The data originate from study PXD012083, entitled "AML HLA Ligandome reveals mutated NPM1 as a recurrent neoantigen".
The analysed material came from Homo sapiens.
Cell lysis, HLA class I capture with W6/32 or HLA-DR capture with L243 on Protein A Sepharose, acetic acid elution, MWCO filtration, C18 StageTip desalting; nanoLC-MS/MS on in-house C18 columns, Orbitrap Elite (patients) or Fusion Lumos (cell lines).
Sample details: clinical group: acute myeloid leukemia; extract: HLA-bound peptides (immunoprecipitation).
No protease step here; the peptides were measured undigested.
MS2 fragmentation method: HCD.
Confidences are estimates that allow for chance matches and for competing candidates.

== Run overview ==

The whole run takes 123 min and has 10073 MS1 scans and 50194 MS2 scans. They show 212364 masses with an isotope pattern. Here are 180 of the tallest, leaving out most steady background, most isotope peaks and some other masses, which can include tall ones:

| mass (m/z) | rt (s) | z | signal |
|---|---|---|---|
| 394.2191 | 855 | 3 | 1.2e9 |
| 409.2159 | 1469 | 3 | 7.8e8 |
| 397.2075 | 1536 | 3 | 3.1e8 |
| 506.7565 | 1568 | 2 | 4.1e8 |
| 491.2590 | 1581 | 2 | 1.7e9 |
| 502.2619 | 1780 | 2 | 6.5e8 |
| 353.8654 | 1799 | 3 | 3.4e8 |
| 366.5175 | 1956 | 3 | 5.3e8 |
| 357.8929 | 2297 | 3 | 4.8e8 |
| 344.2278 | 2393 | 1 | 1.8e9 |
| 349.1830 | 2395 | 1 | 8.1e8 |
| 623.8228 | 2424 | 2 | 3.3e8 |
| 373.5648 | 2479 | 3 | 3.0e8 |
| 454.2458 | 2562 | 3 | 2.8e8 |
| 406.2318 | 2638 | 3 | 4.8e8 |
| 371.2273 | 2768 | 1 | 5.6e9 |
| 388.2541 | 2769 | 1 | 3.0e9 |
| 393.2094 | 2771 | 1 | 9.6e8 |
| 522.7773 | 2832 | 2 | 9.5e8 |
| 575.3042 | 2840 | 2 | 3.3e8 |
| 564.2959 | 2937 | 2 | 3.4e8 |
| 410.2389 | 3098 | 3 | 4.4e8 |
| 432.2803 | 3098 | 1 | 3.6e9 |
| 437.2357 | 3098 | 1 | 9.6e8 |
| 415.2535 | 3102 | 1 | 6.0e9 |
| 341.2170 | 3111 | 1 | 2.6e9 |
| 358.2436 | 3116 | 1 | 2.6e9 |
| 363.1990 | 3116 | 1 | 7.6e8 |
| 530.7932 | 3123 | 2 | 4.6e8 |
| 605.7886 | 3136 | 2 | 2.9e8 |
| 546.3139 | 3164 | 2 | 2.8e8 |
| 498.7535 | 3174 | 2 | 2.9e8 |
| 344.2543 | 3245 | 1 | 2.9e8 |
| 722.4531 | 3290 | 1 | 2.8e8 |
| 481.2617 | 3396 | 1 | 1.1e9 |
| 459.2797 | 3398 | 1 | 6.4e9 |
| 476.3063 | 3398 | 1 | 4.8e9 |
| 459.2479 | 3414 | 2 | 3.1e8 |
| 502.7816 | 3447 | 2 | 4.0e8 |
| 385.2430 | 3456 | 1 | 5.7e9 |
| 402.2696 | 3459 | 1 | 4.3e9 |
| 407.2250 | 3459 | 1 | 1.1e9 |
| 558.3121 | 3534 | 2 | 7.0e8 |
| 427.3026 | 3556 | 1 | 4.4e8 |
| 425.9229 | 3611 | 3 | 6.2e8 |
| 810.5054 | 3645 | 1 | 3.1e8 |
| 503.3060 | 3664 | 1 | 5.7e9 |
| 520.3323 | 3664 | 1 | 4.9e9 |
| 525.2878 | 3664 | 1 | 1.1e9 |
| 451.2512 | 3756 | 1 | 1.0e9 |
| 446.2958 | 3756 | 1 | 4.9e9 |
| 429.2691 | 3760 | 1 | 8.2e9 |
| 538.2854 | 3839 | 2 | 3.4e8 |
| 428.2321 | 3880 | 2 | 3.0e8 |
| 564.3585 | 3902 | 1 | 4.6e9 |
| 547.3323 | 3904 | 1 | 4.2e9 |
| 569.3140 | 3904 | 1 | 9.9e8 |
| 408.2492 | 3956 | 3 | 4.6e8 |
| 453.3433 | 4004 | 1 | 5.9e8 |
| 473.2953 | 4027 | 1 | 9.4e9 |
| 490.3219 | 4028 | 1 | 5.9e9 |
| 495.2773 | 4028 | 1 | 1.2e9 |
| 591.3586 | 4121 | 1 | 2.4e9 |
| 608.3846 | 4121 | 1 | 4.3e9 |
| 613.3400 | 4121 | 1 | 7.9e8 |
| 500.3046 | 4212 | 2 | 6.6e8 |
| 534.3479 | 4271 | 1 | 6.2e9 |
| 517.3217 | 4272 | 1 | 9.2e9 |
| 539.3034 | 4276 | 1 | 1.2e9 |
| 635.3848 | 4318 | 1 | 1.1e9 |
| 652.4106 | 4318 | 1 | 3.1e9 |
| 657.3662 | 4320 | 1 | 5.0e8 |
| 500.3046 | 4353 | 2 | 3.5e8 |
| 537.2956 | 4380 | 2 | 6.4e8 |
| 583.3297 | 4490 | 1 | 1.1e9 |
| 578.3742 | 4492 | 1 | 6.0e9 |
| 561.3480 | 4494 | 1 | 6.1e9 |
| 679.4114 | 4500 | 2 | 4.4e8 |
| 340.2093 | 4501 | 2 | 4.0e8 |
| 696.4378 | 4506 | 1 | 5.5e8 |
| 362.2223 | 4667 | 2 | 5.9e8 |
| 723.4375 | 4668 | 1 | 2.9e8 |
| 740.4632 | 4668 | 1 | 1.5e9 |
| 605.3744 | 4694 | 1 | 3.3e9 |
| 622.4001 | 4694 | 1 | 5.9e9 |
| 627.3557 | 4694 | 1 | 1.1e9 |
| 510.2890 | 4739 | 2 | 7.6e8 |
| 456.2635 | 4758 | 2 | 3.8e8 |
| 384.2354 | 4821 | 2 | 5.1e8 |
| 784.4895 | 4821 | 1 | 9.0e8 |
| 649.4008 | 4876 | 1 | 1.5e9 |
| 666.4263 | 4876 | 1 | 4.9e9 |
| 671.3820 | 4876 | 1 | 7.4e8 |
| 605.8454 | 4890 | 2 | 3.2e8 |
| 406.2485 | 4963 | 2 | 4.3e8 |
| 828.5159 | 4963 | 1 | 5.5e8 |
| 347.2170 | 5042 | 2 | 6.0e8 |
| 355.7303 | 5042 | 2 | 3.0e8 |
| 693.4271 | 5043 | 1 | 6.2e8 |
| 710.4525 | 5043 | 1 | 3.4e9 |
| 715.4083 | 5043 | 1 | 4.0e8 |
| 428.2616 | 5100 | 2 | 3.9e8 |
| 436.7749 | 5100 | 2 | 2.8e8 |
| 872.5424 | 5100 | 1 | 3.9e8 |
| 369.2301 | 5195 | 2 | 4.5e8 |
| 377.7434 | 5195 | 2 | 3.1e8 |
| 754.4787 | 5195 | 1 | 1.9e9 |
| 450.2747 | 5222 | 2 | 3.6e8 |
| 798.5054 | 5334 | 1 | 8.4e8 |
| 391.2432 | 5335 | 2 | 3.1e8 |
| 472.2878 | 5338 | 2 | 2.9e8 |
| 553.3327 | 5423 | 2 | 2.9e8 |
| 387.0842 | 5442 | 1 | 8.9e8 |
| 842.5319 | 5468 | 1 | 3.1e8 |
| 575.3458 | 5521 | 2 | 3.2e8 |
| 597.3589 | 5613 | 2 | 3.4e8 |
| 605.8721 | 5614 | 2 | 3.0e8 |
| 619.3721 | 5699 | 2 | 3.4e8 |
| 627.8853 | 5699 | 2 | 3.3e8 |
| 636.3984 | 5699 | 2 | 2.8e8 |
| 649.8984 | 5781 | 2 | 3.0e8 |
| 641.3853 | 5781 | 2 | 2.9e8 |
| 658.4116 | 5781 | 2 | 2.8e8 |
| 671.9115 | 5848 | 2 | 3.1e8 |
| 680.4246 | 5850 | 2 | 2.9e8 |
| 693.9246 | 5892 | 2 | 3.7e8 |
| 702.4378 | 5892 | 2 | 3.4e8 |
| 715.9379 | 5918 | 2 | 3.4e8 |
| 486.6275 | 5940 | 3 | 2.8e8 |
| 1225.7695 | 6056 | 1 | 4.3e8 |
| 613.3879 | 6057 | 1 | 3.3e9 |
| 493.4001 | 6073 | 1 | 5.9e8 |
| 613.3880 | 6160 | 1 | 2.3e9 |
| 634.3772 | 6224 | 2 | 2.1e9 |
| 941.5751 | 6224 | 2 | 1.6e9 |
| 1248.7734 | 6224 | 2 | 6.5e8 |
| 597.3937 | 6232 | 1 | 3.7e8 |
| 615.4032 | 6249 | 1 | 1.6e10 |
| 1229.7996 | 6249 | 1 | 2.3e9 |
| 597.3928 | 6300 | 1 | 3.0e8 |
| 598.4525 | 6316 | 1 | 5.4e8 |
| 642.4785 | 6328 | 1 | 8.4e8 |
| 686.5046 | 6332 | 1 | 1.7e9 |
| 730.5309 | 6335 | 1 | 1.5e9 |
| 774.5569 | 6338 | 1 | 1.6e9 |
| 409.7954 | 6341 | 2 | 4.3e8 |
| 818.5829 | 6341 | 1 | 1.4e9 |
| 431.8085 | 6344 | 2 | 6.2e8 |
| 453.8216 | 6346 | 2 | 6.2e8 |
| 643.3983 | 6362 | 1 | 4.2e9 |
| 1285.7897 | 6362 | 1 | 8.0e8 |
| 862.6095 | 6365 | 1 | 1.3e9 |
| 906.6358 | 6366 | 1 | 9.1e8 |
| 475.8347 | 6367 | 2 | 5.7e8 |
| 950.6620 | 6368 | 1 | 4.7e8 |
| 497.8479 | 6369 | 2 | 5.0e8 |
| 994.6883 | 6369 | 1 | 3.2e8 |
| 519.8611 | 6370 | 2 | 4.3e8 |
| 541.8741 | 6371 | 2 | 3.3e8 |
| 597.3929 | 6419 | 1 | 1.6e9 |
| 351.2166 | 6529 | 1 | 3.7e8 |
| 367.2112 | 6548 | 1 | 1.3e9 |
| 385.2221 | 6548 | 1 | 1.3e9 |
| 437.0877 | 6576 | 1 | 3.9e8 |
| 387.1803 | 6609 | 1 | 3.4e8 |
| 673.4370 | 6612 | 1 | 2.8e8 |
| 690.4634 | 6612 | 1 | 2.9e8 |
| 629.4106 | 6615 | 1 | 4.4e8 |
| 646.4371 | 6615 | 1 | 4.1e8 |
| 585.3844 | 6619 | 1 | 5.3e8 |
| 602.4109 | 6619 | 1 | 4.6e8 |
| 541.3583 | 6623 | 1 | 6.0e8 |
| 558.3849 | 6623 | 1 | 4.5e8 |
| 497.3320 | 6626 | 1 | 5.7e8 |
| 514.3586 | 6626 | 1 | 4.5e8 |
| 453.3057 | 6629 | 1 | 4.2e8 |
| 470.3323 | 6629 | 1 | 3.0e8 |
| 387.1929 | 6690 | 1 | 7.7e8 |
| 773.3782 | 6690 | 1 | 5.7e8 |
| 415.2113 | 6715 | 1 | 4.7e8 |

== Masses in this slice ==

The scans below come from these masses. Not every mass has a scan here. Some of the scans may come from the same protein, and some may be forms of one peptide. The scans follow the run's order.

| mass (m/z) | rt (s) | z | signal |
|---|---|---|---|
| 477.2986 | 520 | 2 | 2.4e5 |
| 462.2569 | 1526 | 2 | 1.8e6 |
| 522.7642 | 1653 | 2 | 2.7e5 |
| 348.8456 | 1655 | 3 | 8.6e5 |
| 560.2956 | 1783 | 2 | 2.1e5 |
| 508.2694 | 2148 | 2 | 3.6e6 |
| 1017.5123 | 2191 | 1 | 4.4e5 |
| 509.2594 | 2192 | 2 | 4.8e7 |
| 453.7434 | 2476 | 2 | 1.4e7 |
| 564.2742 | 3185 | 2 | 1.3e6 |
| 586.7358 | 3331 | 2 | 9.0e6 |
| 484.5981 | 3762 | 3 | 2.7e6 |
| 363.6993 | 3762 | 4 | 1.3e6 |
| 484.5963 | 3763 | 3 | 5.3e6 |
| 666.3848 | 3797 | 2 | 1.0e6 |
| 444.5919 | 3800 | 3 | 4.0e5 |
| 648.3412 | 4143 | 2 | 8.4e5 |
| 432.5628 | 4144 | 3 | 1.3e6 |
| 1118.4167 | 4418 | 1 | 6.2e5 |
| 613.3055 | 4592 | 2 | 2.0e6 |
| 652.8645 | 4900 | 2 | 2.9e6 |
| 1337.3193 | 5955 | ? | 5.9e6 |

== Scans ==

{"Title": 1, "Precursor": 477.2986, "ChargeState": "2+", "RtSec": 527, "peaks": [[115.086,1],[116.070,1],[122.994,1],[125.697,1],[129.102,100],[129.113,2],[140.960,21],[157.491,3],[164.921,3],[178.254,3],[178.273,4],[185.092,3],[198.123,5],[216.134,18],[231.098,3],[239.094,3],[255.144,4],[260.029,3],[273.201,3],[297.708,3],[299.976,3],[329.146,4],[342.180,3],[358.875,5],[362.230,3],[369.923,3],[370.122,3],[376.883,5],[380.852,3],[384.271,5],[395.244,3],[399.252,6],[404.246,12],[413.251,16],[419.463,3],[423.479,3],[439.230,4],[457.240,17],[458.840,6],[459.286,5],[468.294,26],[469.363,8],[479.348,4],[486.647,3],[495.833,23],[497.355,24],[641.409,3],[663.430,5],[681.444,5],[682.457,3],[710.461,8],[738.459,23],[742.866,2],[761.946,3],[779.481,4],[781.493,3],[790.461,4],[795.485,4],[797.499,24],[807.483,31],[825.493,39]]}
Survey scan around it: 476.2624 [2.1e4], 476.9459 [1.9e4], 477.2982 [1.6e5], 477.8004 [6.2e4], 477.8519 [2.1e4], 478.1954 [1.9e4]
Candidate sequences: unknown

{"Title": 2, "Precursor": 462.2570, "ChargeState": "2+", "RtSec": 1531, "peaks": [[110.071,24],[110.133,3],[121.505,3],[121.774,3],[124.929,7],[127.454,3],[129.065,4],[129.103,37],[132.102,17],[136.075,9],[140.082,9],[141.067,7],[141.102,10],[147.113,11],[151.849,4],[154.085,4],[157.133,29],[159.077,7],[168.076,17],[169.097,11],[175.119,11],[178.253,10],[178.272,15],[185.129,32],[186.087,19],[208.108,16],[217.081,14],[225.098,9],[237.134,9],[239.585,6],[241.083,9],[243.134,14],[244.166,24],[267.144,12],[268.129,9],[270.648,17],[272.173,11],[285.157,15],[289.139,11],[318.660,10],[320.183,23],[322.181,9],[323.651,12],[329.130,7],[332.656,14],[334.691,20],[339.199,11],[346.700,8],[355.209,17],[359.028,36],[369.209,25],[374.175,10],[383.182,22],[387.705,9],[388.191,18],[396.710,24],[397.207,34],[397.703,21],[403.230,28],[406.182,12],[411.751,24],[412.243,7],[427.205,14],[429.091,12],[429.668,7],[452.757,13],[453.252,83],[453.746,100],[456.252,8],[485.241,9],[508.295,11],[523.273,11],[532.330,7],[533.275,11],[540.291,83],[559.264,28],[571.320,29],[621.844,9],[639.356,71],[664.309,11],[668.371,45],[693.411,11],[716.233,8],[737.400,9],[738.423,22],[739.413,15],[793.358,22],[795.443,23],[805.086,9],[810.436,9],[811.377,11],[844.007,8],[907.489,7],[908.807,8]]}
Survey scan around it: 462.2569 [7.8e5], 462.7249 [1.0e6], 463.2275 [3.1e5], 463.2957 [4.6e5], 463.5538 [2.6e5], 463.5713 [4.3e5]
Candidate sequences:
1. QGVVHRDL 99%
From: Ribosomal protein S6 kinase alpha-1 (RPS6KA1, Q15418) (or a close relative)
Peak identities: 110.071 immonium H, 132.102 y1, 168.076 b2-H2O, 186.087 b2, 267.144 b3-H2O, 268.129 b3-NH3, 270.648 y4^2, 285.157 b3, 320.183 y5^2, 339.199 b6^2, 387.705 b7-H2O^2, 388.191 b7-NH3^2, 396.710 b7^2, 403.230 y3, 453.252 precursor-H2O^2, 453.746 precursor-NH3^2, 523.273 y4-NH3, 540.291 y4, 639.356 y5, 738.423 y6, 795.443 y7

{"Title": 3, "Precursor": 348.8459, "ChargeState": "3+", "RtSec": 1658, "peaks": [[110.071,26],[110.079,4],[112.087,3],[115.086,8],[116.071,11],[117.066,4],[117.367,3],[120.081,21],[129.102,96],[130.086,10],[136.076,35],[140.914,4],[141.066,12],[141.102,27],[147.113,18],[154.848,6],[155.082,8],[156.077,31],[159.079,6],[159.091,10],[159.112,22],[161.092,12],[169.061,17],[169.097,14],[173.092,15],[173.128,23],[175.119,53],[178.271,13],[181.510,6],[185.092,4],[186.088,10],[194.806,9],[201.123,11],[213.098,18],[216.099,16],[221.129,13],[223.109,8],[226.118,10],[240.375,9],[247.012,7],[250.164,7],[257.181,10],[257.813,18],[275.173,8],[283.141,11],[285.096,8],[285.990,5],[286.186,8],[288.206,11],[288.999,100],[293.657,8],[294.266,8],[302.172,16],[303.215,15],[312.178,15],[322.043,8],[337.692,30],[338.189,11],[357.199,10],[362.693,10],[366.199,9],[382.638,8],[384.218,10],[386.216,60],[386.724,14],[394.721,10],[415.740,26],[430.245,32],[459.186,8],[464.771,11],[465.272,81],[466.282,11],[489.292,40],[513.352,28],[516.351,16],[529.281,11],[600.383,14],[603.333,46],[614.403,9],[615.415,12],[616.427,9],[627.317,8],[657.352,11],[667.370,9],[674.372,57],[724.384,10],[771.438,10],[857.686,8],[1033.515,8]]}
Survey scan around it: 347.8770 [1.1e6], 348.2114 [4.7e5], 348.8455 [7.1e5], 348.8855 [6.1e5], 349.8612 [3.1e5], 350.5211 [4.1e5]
Candidate sequences:
1. EGSPANWKR 99%
From: Actin-like protein 6A (ACTL6A, O96019)
Peak identities: 112.087 immonium R-NH3, 159.079 a2, 159.091 immonium W, 169.061 b2-H2O, 175.119 y1, 257.813 y6^3, 283.141 int. PAN, 286.186 y2-NH3, 293.657 y4-NH3^2, 302.172 y4^2, 303.215 y2, 337.692 y5^2, 386.216 y6^2, 489.292 y3, 603.333 y4, 657.352 y5-NH3, 674.372 y5, 771.438 y6

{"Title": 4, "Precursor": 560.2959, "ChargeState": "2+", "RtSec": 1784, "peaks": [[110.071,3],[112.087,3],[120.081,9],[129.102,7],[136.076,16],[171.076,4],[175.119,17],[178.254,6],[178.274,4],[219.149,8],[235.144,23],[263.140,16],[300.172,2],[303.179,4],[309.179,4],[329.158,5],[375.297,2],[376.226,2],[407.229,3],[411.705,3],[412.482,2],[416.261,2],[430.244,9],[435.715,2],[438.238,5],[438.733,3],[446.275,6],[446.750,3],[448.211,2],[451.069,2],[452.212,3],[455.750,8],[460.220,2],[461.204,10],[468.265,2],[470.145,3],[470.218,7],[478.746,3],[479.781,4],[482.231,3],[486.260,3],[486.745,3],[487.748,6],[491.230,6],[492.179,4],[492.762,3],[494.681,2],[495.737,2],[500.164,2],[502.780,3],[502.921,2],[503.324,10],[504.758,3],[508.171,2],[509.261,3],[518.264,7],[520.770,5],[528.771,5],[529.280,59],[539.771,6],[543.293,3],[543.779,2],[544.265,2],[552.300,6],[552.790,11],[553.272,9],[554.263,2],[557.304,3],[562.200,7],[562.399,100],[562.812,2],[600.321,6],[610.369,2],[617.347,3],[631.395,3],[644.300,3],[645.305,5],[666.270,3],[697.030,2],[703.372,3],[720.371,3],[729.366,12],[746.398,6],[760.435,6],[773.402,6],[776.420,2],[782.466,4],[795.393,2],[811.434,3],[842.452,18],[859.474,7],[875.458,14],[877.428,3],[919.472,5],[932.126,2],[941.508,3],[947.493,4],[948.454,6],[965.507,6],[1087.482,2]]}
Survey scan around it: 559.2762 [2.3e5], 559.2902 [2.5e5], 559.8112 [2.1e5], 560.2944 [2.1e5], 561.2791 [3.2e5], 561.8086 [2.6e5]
Candidate sequences: unidentified

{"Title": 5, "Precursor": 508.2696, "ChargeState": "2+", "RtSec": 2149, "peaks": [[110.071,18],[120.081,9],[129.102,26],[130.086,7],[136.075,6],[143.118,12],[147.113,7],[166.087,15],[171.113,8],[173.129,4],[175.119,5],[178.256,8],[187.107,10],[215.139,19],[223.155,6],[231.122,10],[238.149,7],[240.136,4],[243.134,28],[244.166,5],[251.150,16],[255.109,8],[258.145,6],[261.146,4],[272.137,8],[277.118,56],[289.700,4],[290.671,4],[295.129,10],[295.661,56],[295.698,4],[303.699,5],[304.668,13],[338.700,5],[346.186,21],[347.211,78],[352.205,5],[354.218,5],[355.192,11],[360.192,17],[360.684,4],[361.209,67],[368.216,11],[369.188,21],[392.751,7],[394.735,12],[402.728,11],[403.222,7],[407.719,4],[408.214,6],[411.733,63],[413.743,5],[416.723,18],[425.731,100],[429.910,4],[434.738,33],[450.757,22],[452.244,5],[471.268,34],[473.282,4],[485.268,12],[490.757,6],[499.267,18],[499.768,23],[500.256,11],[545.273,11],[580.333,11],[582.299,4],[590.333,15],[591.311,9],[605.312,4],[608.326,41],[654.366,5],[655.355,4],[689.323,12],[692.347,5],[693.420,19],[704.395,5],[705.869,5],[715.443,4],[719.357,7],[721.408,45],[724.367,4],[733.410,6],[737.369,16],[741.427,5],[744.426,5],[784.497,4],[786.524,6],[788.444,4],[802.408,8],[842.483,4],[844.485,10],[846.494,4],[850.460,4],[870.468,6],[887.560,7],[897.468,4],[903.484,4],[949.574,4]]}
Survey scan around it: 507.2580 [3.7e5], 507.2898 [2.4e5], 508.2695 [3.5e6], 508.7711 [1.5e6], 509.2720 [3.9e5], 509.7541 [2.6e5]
Candidate sequences:
1. DRAKHLEF 98%
From: Calcineurin-binding protein cabin-1 (CABIN1, Q9Y6J0)
Peak identities: 110.071 immonium H, 120.081 immonium F, 166.087 y1, 215.139 int. LE-CO, 223.155 int. HL-CO, 243.134 int. LE, 251.150 int. HL, 255.109 b2-NH3, 272.137 b2, 277.118 y2-H2O, 295.129 y2, 295.661 b5-H2O^2, 304.668 b5^2, 352.205 b6-H2O^2, 361.209 b6^2, 408.214 y3, 416.723 b7-H2O^2, 425.731 b7^2, 450.757 y7^2, 471.268 b4, 499.267 precursor-H2O^2, 499.768 precursor-H2O^2 13C, 545.273 y4, 580.333 a5, 608.326 b5, 655.355 y5-H2O, 693.420 a6, 721.408 b6, 850.460 b7

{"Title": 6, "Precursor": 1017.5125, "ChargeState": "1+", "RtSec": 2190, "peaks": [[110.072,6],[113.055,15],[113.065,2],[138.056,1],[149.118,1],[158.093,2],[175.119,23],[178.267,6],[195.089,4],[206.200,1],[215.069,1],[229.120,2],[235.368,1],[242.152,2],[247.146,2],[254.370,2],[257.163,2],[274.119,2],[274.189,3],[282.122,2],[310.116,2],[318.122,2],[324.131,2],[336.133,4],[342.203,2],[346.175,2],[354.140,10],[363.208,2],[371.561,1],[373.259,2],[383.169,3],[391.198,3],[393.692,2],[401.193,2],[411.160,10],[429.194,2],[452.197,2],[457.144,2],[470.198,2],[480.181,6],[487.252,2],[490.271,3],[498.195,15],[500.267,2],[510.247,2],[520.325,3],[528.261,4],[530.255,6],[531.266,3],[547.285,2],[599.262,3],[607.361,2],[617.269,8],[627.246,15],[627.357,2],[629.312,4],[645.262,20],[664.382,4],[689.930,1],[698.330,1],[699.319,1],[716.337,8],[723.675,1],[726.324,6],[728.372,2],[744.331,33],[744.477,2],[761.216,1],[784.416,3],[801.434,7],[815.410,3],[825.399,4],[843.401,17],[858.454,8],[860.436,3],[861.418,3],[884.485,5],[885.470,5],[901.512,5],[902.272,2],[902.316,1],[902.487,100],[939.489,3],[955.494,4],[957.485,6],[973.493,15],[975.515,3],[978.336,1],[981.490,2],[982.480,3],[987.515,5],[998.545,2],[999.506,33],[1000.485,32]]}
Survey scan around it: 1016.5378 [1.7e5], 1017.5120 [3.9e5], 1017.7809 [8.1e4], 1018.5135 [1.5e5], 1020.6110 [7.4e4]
Candidate sequences:
1. DTHGSFVVR 99%
From: Nucleolar protein 9 (NOP9, Q86U38)
Peak identities: 110.072 immonium H, 175.119 y1, 195.089 int. HG, 247.146 int. FV, 274.189 y2, 282.122 int. HGS, 354.140 b3, 373.259 y3, 383.169 a4, 391.198 int. GSFV, 411.160 b4, 470.198 a5, 480.181 b5-H2O, 498.195 b5, 520.325 y4, 607.361 y5, 617.269 a6, 627.246 b6-H2O, 645.262 b6, 664.382 y6, 716.337 a7, 726.324 b7-H2O, 744.331 b7, 784.416 y7-NH3, 801.434 y7, 815.410 a8, 825.399 b8-H2O, 843.401 b8, 884.485 y8-H2O, 885.470 y8-NH3, 902.487 y8, 999.506 precursor-H2O, 1000.485 precursor-NH3

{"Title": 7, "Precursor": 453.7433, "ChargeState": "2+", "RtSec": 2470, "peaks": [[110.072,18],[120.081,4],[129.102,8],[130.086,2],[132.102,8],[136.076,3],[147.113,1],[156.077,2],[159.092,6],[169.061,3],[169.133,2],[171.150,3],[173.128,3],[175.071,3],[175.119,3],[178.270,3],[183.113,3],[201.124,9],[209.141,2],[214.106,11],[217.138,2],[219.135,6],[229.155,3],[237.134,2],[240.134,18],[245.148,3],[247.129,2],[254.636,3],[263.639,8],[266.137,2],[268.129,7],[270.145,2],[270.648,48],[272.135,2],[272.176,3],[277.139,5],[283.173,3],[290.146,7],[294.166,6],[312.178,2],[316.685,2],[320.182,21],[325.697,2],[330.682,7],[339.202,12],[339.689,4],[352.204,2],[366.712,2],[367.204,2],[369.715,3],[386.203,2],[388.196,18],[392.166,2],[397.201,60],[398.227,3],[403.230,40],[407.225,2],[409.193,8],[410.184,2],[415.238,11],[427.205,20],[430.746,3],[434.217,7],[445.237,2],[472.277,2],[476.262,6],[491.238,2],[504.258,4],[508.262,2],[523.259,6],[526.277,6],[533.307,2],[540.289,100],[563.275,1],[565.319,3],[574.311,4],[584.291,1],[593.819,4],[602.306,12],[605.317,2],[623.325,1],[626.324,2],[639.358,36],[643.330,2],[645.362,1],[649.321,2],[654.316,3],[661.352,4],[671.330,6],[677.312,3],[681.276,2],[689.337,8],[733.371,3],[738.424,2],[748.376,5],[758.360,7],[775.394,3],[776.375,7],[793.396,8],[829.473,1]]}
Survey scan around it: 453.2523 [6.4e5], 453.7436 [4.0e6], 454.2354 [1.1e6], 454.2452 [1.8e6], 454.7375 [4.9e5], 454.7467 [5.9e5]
Relative to scan 2, this peptide measures about 17.03 Da lighter. Recurring here: scan 2's y1, y3, y4, y4^2, y5, y5^2 and y6. Moved by the same mass, divided by the ion's charge: scan 2's b2 to 169.061, b3 to 268.129, b6^2 to 330.682, b7^2 to 388.196.
Candidate sequences:
1. [-17.0265]-QGVVHRDL 99%
From: Ribosomal protein S6 kinase alpha-1 (RPS6KA1, Q15418) (or a close relative)
Peak identities: 110.072 immonium H, 132.102 y1, 169.061 b2, 209.141 int. VH-CO, 237.134 int. VH, 240.134 a3, 247.129 y2, 268.129 b3, 270.648 y4^2, 272.135 int. RD, 294.166 int. HR, 320.182 y5^2, 330.682 b6^2, 369.715 y6^2, 386.203 y3-NH3, 388.196 b7^2, 398.227 y7^2, 403.230 y3, 409.193 int. HRD, 476.262 a5, 504.258 b5, 508.262 int. VHRD, 523.259 y4-NH3, 540.289 y4, 639.358 y5, 643.330 b6-NH3, 738.424 y6, 758.360 b7-NH3

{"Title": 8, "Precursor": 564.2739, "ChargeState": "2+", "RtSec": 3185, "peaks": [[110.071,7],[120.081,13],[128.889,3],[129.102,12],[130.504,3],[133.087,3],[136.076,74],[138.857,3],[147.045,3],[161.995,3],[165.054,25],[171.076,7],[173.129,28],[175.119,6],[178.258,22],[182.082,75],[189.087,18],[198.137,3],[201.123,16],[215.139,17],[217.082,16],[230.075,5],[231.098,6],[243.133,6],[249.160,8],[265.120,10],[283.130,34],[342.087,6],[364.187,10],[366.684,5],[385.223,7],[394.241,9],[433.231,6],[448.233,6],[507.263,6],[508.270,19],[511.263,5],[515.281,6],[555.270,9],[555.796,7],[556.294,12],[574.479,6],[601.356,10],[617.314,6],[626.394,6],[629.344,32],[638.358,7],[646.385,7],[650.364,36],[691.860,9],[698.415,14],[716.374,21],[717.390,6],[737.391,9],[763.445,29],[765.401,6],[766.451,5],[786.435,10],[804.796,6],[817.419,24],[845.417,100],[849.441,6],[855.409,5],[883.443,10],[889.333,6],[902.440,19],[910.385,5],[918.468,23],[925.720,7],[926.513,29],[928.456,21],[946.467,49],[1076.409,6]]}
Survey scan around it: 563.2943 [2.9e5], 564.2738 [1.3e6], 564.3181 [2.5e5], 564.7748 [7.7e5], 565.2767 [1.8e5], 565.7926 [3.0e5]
Candidate sequences:
1. VERIMSETY 99%
From: Calcineurin-binding protein cabin-1 (CABIN1, Q9Y6J0)
Peak identities: 136.076 immonium Y, 182.082 y1, 189.087 int. SE-CO, 201.123 a2, 217.082 int. SE, 231.098 int. ET, 265.120 y2-H2O, 283.130 y2, 385.223 b3, 555.270 precursor-H2O^2, 629.344 b5, 716.374 b6, 817.419 a7, 845.417 b7, 918.468 a8, 928.456 b8-H2O, 946.467 b8

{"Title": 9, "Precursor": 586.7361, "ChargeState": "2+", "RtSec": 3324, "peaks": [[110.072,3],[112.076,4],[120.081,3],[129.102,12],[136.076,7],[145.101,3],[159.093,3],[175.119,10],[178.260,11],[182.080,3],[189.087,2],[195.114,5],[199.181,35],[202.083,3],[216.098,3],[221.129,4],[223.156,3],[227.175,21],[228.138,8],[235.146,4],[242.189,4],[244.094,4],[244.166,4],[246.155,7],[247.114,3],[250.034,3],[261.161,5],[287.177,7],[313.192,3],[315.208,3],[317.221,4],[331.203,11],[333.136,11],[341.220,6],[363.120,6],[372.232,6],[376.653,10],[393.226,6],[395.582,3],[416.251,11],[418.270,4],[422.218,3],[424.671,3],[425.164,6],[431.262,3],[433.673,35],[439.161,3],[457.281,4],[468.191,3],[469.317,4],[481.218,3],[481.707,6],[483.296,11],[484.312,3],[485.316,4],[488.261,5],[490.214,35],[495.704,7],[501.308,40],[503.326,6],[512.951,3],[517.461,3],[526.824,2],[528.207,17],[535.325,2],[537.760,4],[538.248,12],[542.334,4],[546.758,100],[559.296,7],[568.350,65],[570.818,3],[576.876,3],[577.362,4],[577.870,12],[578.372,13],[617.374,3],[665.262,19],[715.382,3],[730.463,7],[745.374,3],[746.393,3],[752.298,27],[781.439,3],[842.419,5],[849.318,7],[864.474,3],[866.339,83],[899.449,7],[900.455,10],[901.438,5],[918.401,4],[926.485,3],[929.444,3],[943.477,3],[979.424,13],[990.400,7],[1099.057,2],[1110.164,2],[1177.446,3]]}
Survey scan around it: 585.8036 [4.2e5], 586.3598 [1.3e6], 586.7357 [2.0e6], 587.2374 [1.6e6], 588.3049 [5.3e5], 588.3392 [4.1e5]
Candidate sequences: unidentified

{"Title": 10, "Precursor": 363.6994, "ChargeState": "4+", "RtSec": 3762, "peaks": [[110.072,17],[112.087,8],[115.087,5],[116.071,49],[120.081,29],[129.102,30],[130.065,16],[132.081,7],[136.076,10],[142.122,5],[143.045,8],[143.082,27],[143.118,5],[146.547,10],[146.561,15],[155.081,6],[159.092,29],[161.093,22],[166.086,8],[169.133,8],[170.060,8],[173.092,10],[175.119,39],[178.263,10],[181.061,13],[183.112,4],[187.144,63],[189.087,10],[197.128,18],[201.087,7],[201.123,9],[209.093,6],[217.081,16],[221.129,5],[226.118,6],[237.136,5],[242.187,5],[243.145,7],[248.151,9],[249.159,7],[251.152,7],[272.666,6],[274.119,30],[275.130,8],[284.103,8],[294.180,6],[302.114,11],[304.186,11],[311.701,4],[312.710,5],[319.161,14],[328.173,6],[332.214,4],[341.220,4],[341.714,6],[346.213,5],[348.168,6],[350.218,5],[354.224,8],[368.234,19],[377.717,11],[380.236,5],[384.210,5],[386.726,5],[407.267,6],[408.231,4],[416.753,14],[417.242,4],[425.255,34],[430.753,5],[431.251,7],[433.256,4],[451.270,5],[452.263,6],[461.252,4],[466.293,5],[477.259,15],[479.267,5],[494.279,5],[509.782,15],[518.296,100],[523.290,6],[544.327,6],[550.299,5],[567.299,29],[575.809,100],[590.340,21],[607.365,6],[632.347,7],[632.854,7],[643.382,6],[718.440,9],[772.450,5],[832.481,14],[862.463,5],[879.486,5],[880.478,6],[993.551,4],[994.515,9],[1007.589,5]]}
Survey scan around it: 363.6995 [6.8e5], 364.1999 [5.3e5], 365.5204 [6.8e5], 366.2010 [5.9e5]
Candidate sequences:
1. STIDWNKLYRR 99%
From: Ribosomal protein S6 kinase alpha-1 (RPS6KA1, Q15418) (or a close relative)
Peak identities: 112.087 immonium R-NH3, 136.076 immonium Y, 159.092 immonium W, 161.093 a2, 175.119 y1, 189.087 b2, 304.186 y4^2, 368.234 y5^2, 384.210 y8^3, 425.255 y6^2, 433.256 int. LYR, 477.259 y3-NH3, 494.279 y3, 509.782 y7-NH3^2, 518.296 y7^2, 567.299 y8-NH3^2, 575.809 y8^2, 590.340 y4-NH3, 607.365 y4, 632.347 y9^2, 632.854 y9^2 13C, 718.440 y5-NH3, 832.481 y6-NH3

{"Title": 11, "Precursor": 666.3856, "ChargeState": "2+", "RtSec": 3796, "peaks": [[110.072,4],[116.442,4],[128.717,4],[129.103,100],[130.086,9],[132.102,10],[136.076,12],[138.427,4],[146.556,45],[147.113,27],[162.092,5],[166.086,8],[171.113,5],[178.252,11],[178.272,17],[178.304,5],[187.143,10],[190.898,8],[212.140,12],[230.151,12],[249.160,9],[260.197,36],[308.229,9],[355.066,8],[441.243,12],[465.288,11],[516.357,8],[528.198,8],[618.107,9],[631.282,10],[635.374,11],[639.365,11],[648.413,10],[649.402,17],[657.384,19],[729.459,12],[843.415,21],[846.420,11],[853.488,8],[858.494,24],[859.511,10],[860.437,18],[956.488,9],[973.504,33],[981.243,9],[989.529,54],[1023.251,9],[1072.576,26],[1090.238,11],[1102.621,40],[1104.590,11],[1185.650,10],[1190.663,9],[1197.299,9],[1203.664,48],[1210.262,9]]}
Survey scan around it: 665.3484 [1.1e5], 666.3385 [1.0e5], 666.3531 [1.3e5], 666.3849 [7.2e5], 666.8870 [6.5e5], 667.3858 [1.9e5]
Candidate sequences:
1. KTIMEEQLVLK 99%
From: Complex I assembly factor ACAD9, mitochondrial (ACAD9, Q9H845)
Peak identities: 129.103 y1-H2O, 130.086 y1-NH3, 147.113 y1, 212.140 b2-H2O, 230.151 b2, 260.197 y2, 657.384 precursor-H2O^2, 729.459 y6, 858.494 y7, 956.488 b8-NH3, 973.504 b8, 989.529 y8, 1072.576 b9, 1102.621 y9, 1185.650 b10, 1203.664 y10

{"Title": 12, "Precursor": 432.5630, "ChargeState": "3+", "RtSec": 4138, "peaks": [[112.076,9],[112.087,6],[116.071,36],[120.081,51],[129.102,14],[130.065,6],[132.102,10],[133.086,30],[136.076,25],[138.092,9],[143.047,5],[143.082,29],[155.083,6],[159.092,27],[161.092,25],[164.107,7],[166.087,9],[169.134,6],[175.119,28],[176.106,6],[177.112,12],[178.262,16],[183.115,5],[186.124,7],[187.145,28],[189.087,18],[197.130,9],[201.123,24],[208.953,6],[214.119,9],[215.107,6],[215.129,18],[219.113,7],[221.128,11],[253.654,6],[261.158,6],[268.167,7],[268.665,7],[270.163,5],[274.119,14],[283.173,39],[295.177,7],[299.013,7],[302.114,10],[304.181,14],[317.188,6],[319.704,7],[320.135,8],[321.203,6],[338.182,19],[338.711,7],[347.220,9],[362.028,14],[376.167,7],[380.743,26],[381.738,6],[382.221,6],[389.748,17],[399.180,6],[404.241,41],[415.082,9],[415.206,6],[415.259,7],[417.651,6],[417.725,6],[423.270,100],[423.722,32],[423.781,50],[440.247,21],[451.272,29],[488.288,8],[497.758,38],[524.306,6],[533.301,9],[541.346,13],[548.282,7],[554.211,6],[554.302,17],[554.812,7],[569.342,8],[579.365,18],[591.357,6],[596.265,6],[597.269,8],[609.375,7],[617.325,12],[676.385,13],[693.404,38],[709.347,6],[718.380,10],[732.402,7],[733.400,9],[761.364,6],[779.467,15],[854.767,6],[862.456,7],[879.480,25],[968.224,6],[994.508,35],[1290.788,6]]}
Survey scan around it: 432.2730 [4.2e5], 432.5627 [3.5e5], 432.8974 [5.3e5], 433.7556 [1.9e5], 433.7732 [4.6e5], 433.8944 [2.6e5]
Against scan 10, this peptide measures about 156.10 Da lighter. Recurring here: scan 10's b2 and y1. Moved by the same mass, divided by the ion's charge: scan 10's y3 to 338.182 (y2 here), y4 to 451.272 (y3 here), y7^2 to 440.247 (y6^2 here), y8^2 to 497.758 (y7^2 here), y9^2 to 554.302 (y8^2 here).
Candidate sequences:
1. STIDWNKLYR 99%
From: Ribosomal protein S6 kinase alpha-1 (RPS6KA1, Q15418) (or a close relative)
Peak identities: 112.087 immonium R-NH3, 136.076 immonium Y, 159.092 immonium W, 161.092 a2, 175.119 y1, 189.087 b2, 338.182 y2, 440.247 y6^2, 451.272 y3, 497.758 y7^2, 554.302 y8^2, 579.365 y4, 676.385 y5-NH3, 693.404 y5, 862.456 y6-NH3, 879.480 y6, 994.508 y7

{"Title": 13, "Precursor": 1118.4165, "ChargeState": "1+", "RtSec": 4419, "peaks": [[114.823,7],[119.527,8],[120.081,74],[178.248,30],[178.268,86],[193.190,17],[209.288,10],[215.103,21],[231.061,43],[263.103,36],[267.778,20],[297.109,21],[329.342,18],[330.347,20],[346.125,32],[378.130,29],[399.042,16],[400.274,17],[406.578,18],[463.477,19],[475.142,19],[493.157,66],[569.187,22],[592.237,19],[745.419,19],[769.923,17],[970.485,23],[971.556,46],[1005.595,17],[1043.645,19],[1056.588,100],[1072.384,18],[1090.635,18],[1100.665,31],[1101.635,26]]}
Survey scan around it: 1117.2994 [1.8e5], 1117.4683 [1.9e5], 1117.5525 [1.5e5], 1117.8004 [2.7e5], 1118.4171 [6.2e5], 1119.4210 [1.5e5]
Candidate sequences:
1. DDFDVTEDY 98%
From: Ribosome production factor 2 homolog (RPF2, Q9H7B2)
Peak identities: 120.081 immonium F, 231.061 b2, 297.109 y2, 346.125 int. TED, 378.130 b3, 475.142 b4-H2O, 493.157 b4

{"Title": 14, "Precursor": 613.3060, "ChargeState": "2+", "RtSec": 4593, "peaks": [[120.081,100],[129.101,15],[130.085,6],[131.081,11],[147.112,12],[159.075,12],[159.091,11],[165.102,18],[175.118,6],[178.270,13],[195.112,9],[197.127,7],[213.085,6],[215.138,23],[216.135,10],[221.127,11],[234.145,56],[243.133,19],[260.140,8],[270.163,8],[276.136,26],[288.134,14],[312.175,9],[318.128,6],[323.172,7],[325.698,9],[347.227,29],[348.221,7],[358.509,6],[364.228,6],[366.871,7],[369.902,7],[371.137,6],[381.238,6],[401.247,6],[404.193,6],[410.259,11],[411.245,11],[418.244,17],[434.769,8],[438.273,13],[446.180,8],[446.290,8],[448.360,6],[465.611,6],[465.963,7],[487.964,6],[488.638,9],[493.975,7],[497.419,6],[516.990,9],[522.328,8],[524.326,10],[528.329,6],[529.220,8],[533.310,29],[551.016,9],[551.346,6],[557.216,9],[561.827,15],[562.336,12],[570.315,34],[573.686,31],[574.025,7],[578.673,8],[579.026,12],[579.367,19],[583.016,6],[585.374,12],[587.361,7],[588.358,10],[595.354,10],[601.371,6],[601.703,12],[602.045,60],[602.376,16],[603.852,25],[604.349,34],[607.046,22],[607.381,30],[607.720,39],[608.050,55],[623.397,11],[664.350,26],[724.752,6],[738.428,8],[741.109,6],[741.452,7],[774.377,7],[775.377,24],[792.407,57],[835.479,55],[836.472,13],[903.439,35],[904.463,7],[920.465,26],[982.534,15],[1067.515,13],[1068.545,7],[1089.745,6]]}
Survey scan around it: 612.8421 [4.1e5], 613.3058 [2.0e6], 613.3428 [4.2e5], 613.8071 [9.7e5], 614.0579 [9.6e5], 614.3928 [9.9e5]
Candidate sequences:
1. GTFQQMWISK 99%
From: Actin-like protein 6A (ACTL6A, O96019) (or a close relative)
Peak identities: 120.081 immonium F, 129.101 y1-H2O, 130.085 y1-NH3, 131.081 a2, 147.112 y1, 159.075 b2, 159.091 immonium W, 216.135 y2-H2O, 234.145 y2, 288.134 b3-H2O, 347.227 y3, 404.193 int. FQQ, 533.310 y4, 664.350 y5, 775.377 y6-NH3, 792.407 y6, 903.439 y7-NH3, 920.465 y7, 1067.515 y8

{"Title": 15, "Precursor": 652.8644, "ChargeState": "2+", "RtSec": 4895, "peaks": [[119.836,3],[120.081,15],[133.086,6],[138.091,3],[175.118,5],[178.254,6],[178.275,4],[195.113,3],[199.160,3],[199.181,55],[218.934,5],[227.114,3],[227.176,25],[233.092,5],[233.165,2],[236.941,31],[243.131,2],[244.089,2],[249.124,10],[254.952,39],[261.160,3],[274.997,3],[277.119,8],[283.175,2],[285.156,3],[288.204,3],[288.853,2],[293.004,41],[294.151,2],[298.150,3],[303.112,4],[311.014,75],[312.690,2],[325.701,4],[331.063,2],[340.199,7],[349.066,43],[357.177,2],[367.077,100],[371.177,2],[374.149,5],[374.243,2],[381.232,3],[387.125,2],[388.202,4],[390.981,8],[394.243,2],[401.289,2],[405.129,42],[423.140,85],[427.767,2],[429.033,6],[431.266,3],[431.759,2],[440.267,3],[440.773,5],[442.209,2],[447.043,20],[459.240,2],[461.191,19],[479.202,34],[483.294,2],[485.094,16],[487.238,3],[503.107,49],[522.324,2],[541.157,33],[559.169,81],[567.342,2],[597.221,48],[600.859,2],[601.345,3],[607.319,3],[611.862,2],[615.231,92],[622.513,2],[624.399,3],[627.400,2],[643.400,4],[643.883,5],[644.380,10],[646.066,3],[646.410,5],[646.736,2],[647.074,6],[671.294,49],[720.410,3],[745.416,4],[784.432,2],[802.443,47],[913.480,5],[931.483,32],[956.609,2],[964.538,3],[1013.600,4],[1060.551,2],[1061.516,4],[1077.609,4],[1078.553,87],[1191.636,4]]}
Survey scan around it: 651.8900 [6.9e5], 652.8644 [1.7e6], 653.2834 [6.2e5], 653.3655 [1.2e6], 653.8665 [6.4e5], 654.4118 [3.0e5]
Candidate sequences:
1. LIFEGTNEILR 99%
From: Complex I assembly factor ACAD9, mitochondrial (ACAD9, Q9H845)
Peak identities: 120.081 immonium F, 175.118 y1, 199.181 a2, 227.176 b2, 288.204 y2, 357.177 int. NEI, 374.243 b3, 401.289 y3, 644.380 y5, 745.416 y6, 784.432 y7-H2O, 802.443 y7, 913.480 y8-H2O, 931.483 y8, 1060.551 y9-H2O, 1061.516 y9-NH3, 1078.553 y9, 1191.636 y10

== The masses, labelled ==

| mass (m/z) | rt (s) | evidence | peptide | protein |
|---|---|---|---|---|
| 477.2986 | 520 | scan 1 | no label | - |
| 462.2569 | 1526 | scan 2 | QGVVHRDL | RPS6KA1 (or a close relative) |
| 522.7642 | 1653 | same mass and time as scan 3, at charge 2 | EGSPANWKR | ACTL6A |
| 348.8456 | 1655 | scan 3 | EGSPANWKR | ACTL6A |
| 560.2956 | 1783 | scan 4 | no label | - |
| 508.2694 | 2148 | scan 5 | DRAKHLEF | CABIN1 |
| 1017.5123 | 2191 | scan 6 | DTHGSFVVR | NOP9 |
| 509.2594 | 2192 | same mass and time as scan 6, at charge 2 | DTHGSFVVR | NOP9 |
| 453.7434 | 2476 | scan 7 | [-17.0265]-QGVVHRDL | RPS6KA1 (or a close relative) |
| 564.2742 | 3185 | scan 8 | VERIMSETY | CABIN1 |
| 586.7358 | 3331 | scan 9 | no label | - |
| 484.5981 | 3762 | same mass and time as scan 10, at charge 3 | STIDWNKLYRR | RPS6KA1 (or a close relative) |
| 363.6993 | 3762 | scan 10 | STIDWNKLYRR | RPS6KA1 (or a close relative) |
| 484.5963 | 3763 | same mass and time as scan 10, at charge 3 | STIDWNKLYRR | RPS6KA1 (or a close relative) |
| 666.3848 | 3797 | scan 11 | KTIMEEQLVLK | ACAD9 |
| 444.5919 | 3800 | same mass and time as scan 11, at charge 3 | KTIMEEQLVLK | ACAD9 |
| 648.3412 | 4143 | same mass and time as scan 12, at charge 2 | STIDWNKLYR | RPS6KA1 (or a close relative) |
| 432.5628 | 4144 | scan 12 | STIDWNKLYR | RPS6KA1 (or a close relative) |
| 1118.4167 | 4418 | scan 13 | DDFDVTEDY | RPF2 |
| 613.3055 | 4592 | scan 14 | GTFQQMWISK | ACTL6A (or a close relative) |
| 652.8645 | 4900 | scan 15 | LIFEGTNEILR | ACAD9 |
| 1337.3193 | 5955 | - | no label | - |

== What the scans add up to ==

- Scans 2, 7, 10 and 12: 3 peptides of Ribosomal protein S6 kinase alpha-1 (RPS6KA1, Q15418). These scans cover residues 322-332 and 529-536 of its 735 residues. Each could also come from a close relative.
- Scans 3 and 14: 2 peptides of Actin-like protein 6A (ACTL6A, O96019). These scans cover residues 231-239 and 404-413 of its 429 residues. 1 of the peptides could also come from a close relative.
- Scans 5 and 8: 2 peptides of Calcineurin-binding protein cabin-1 (CABIN1, Q9Y6J0). These scans cover residues 722-729 and 1881-1889 of its 2220 residues.
- Scans 11 and 15: 2 peptides of Complex I assembly factor ACAD9, mitochondrial (ACAD9, Q9H845). These scans cover residues 423-433 and 521-531 of its 621 residues.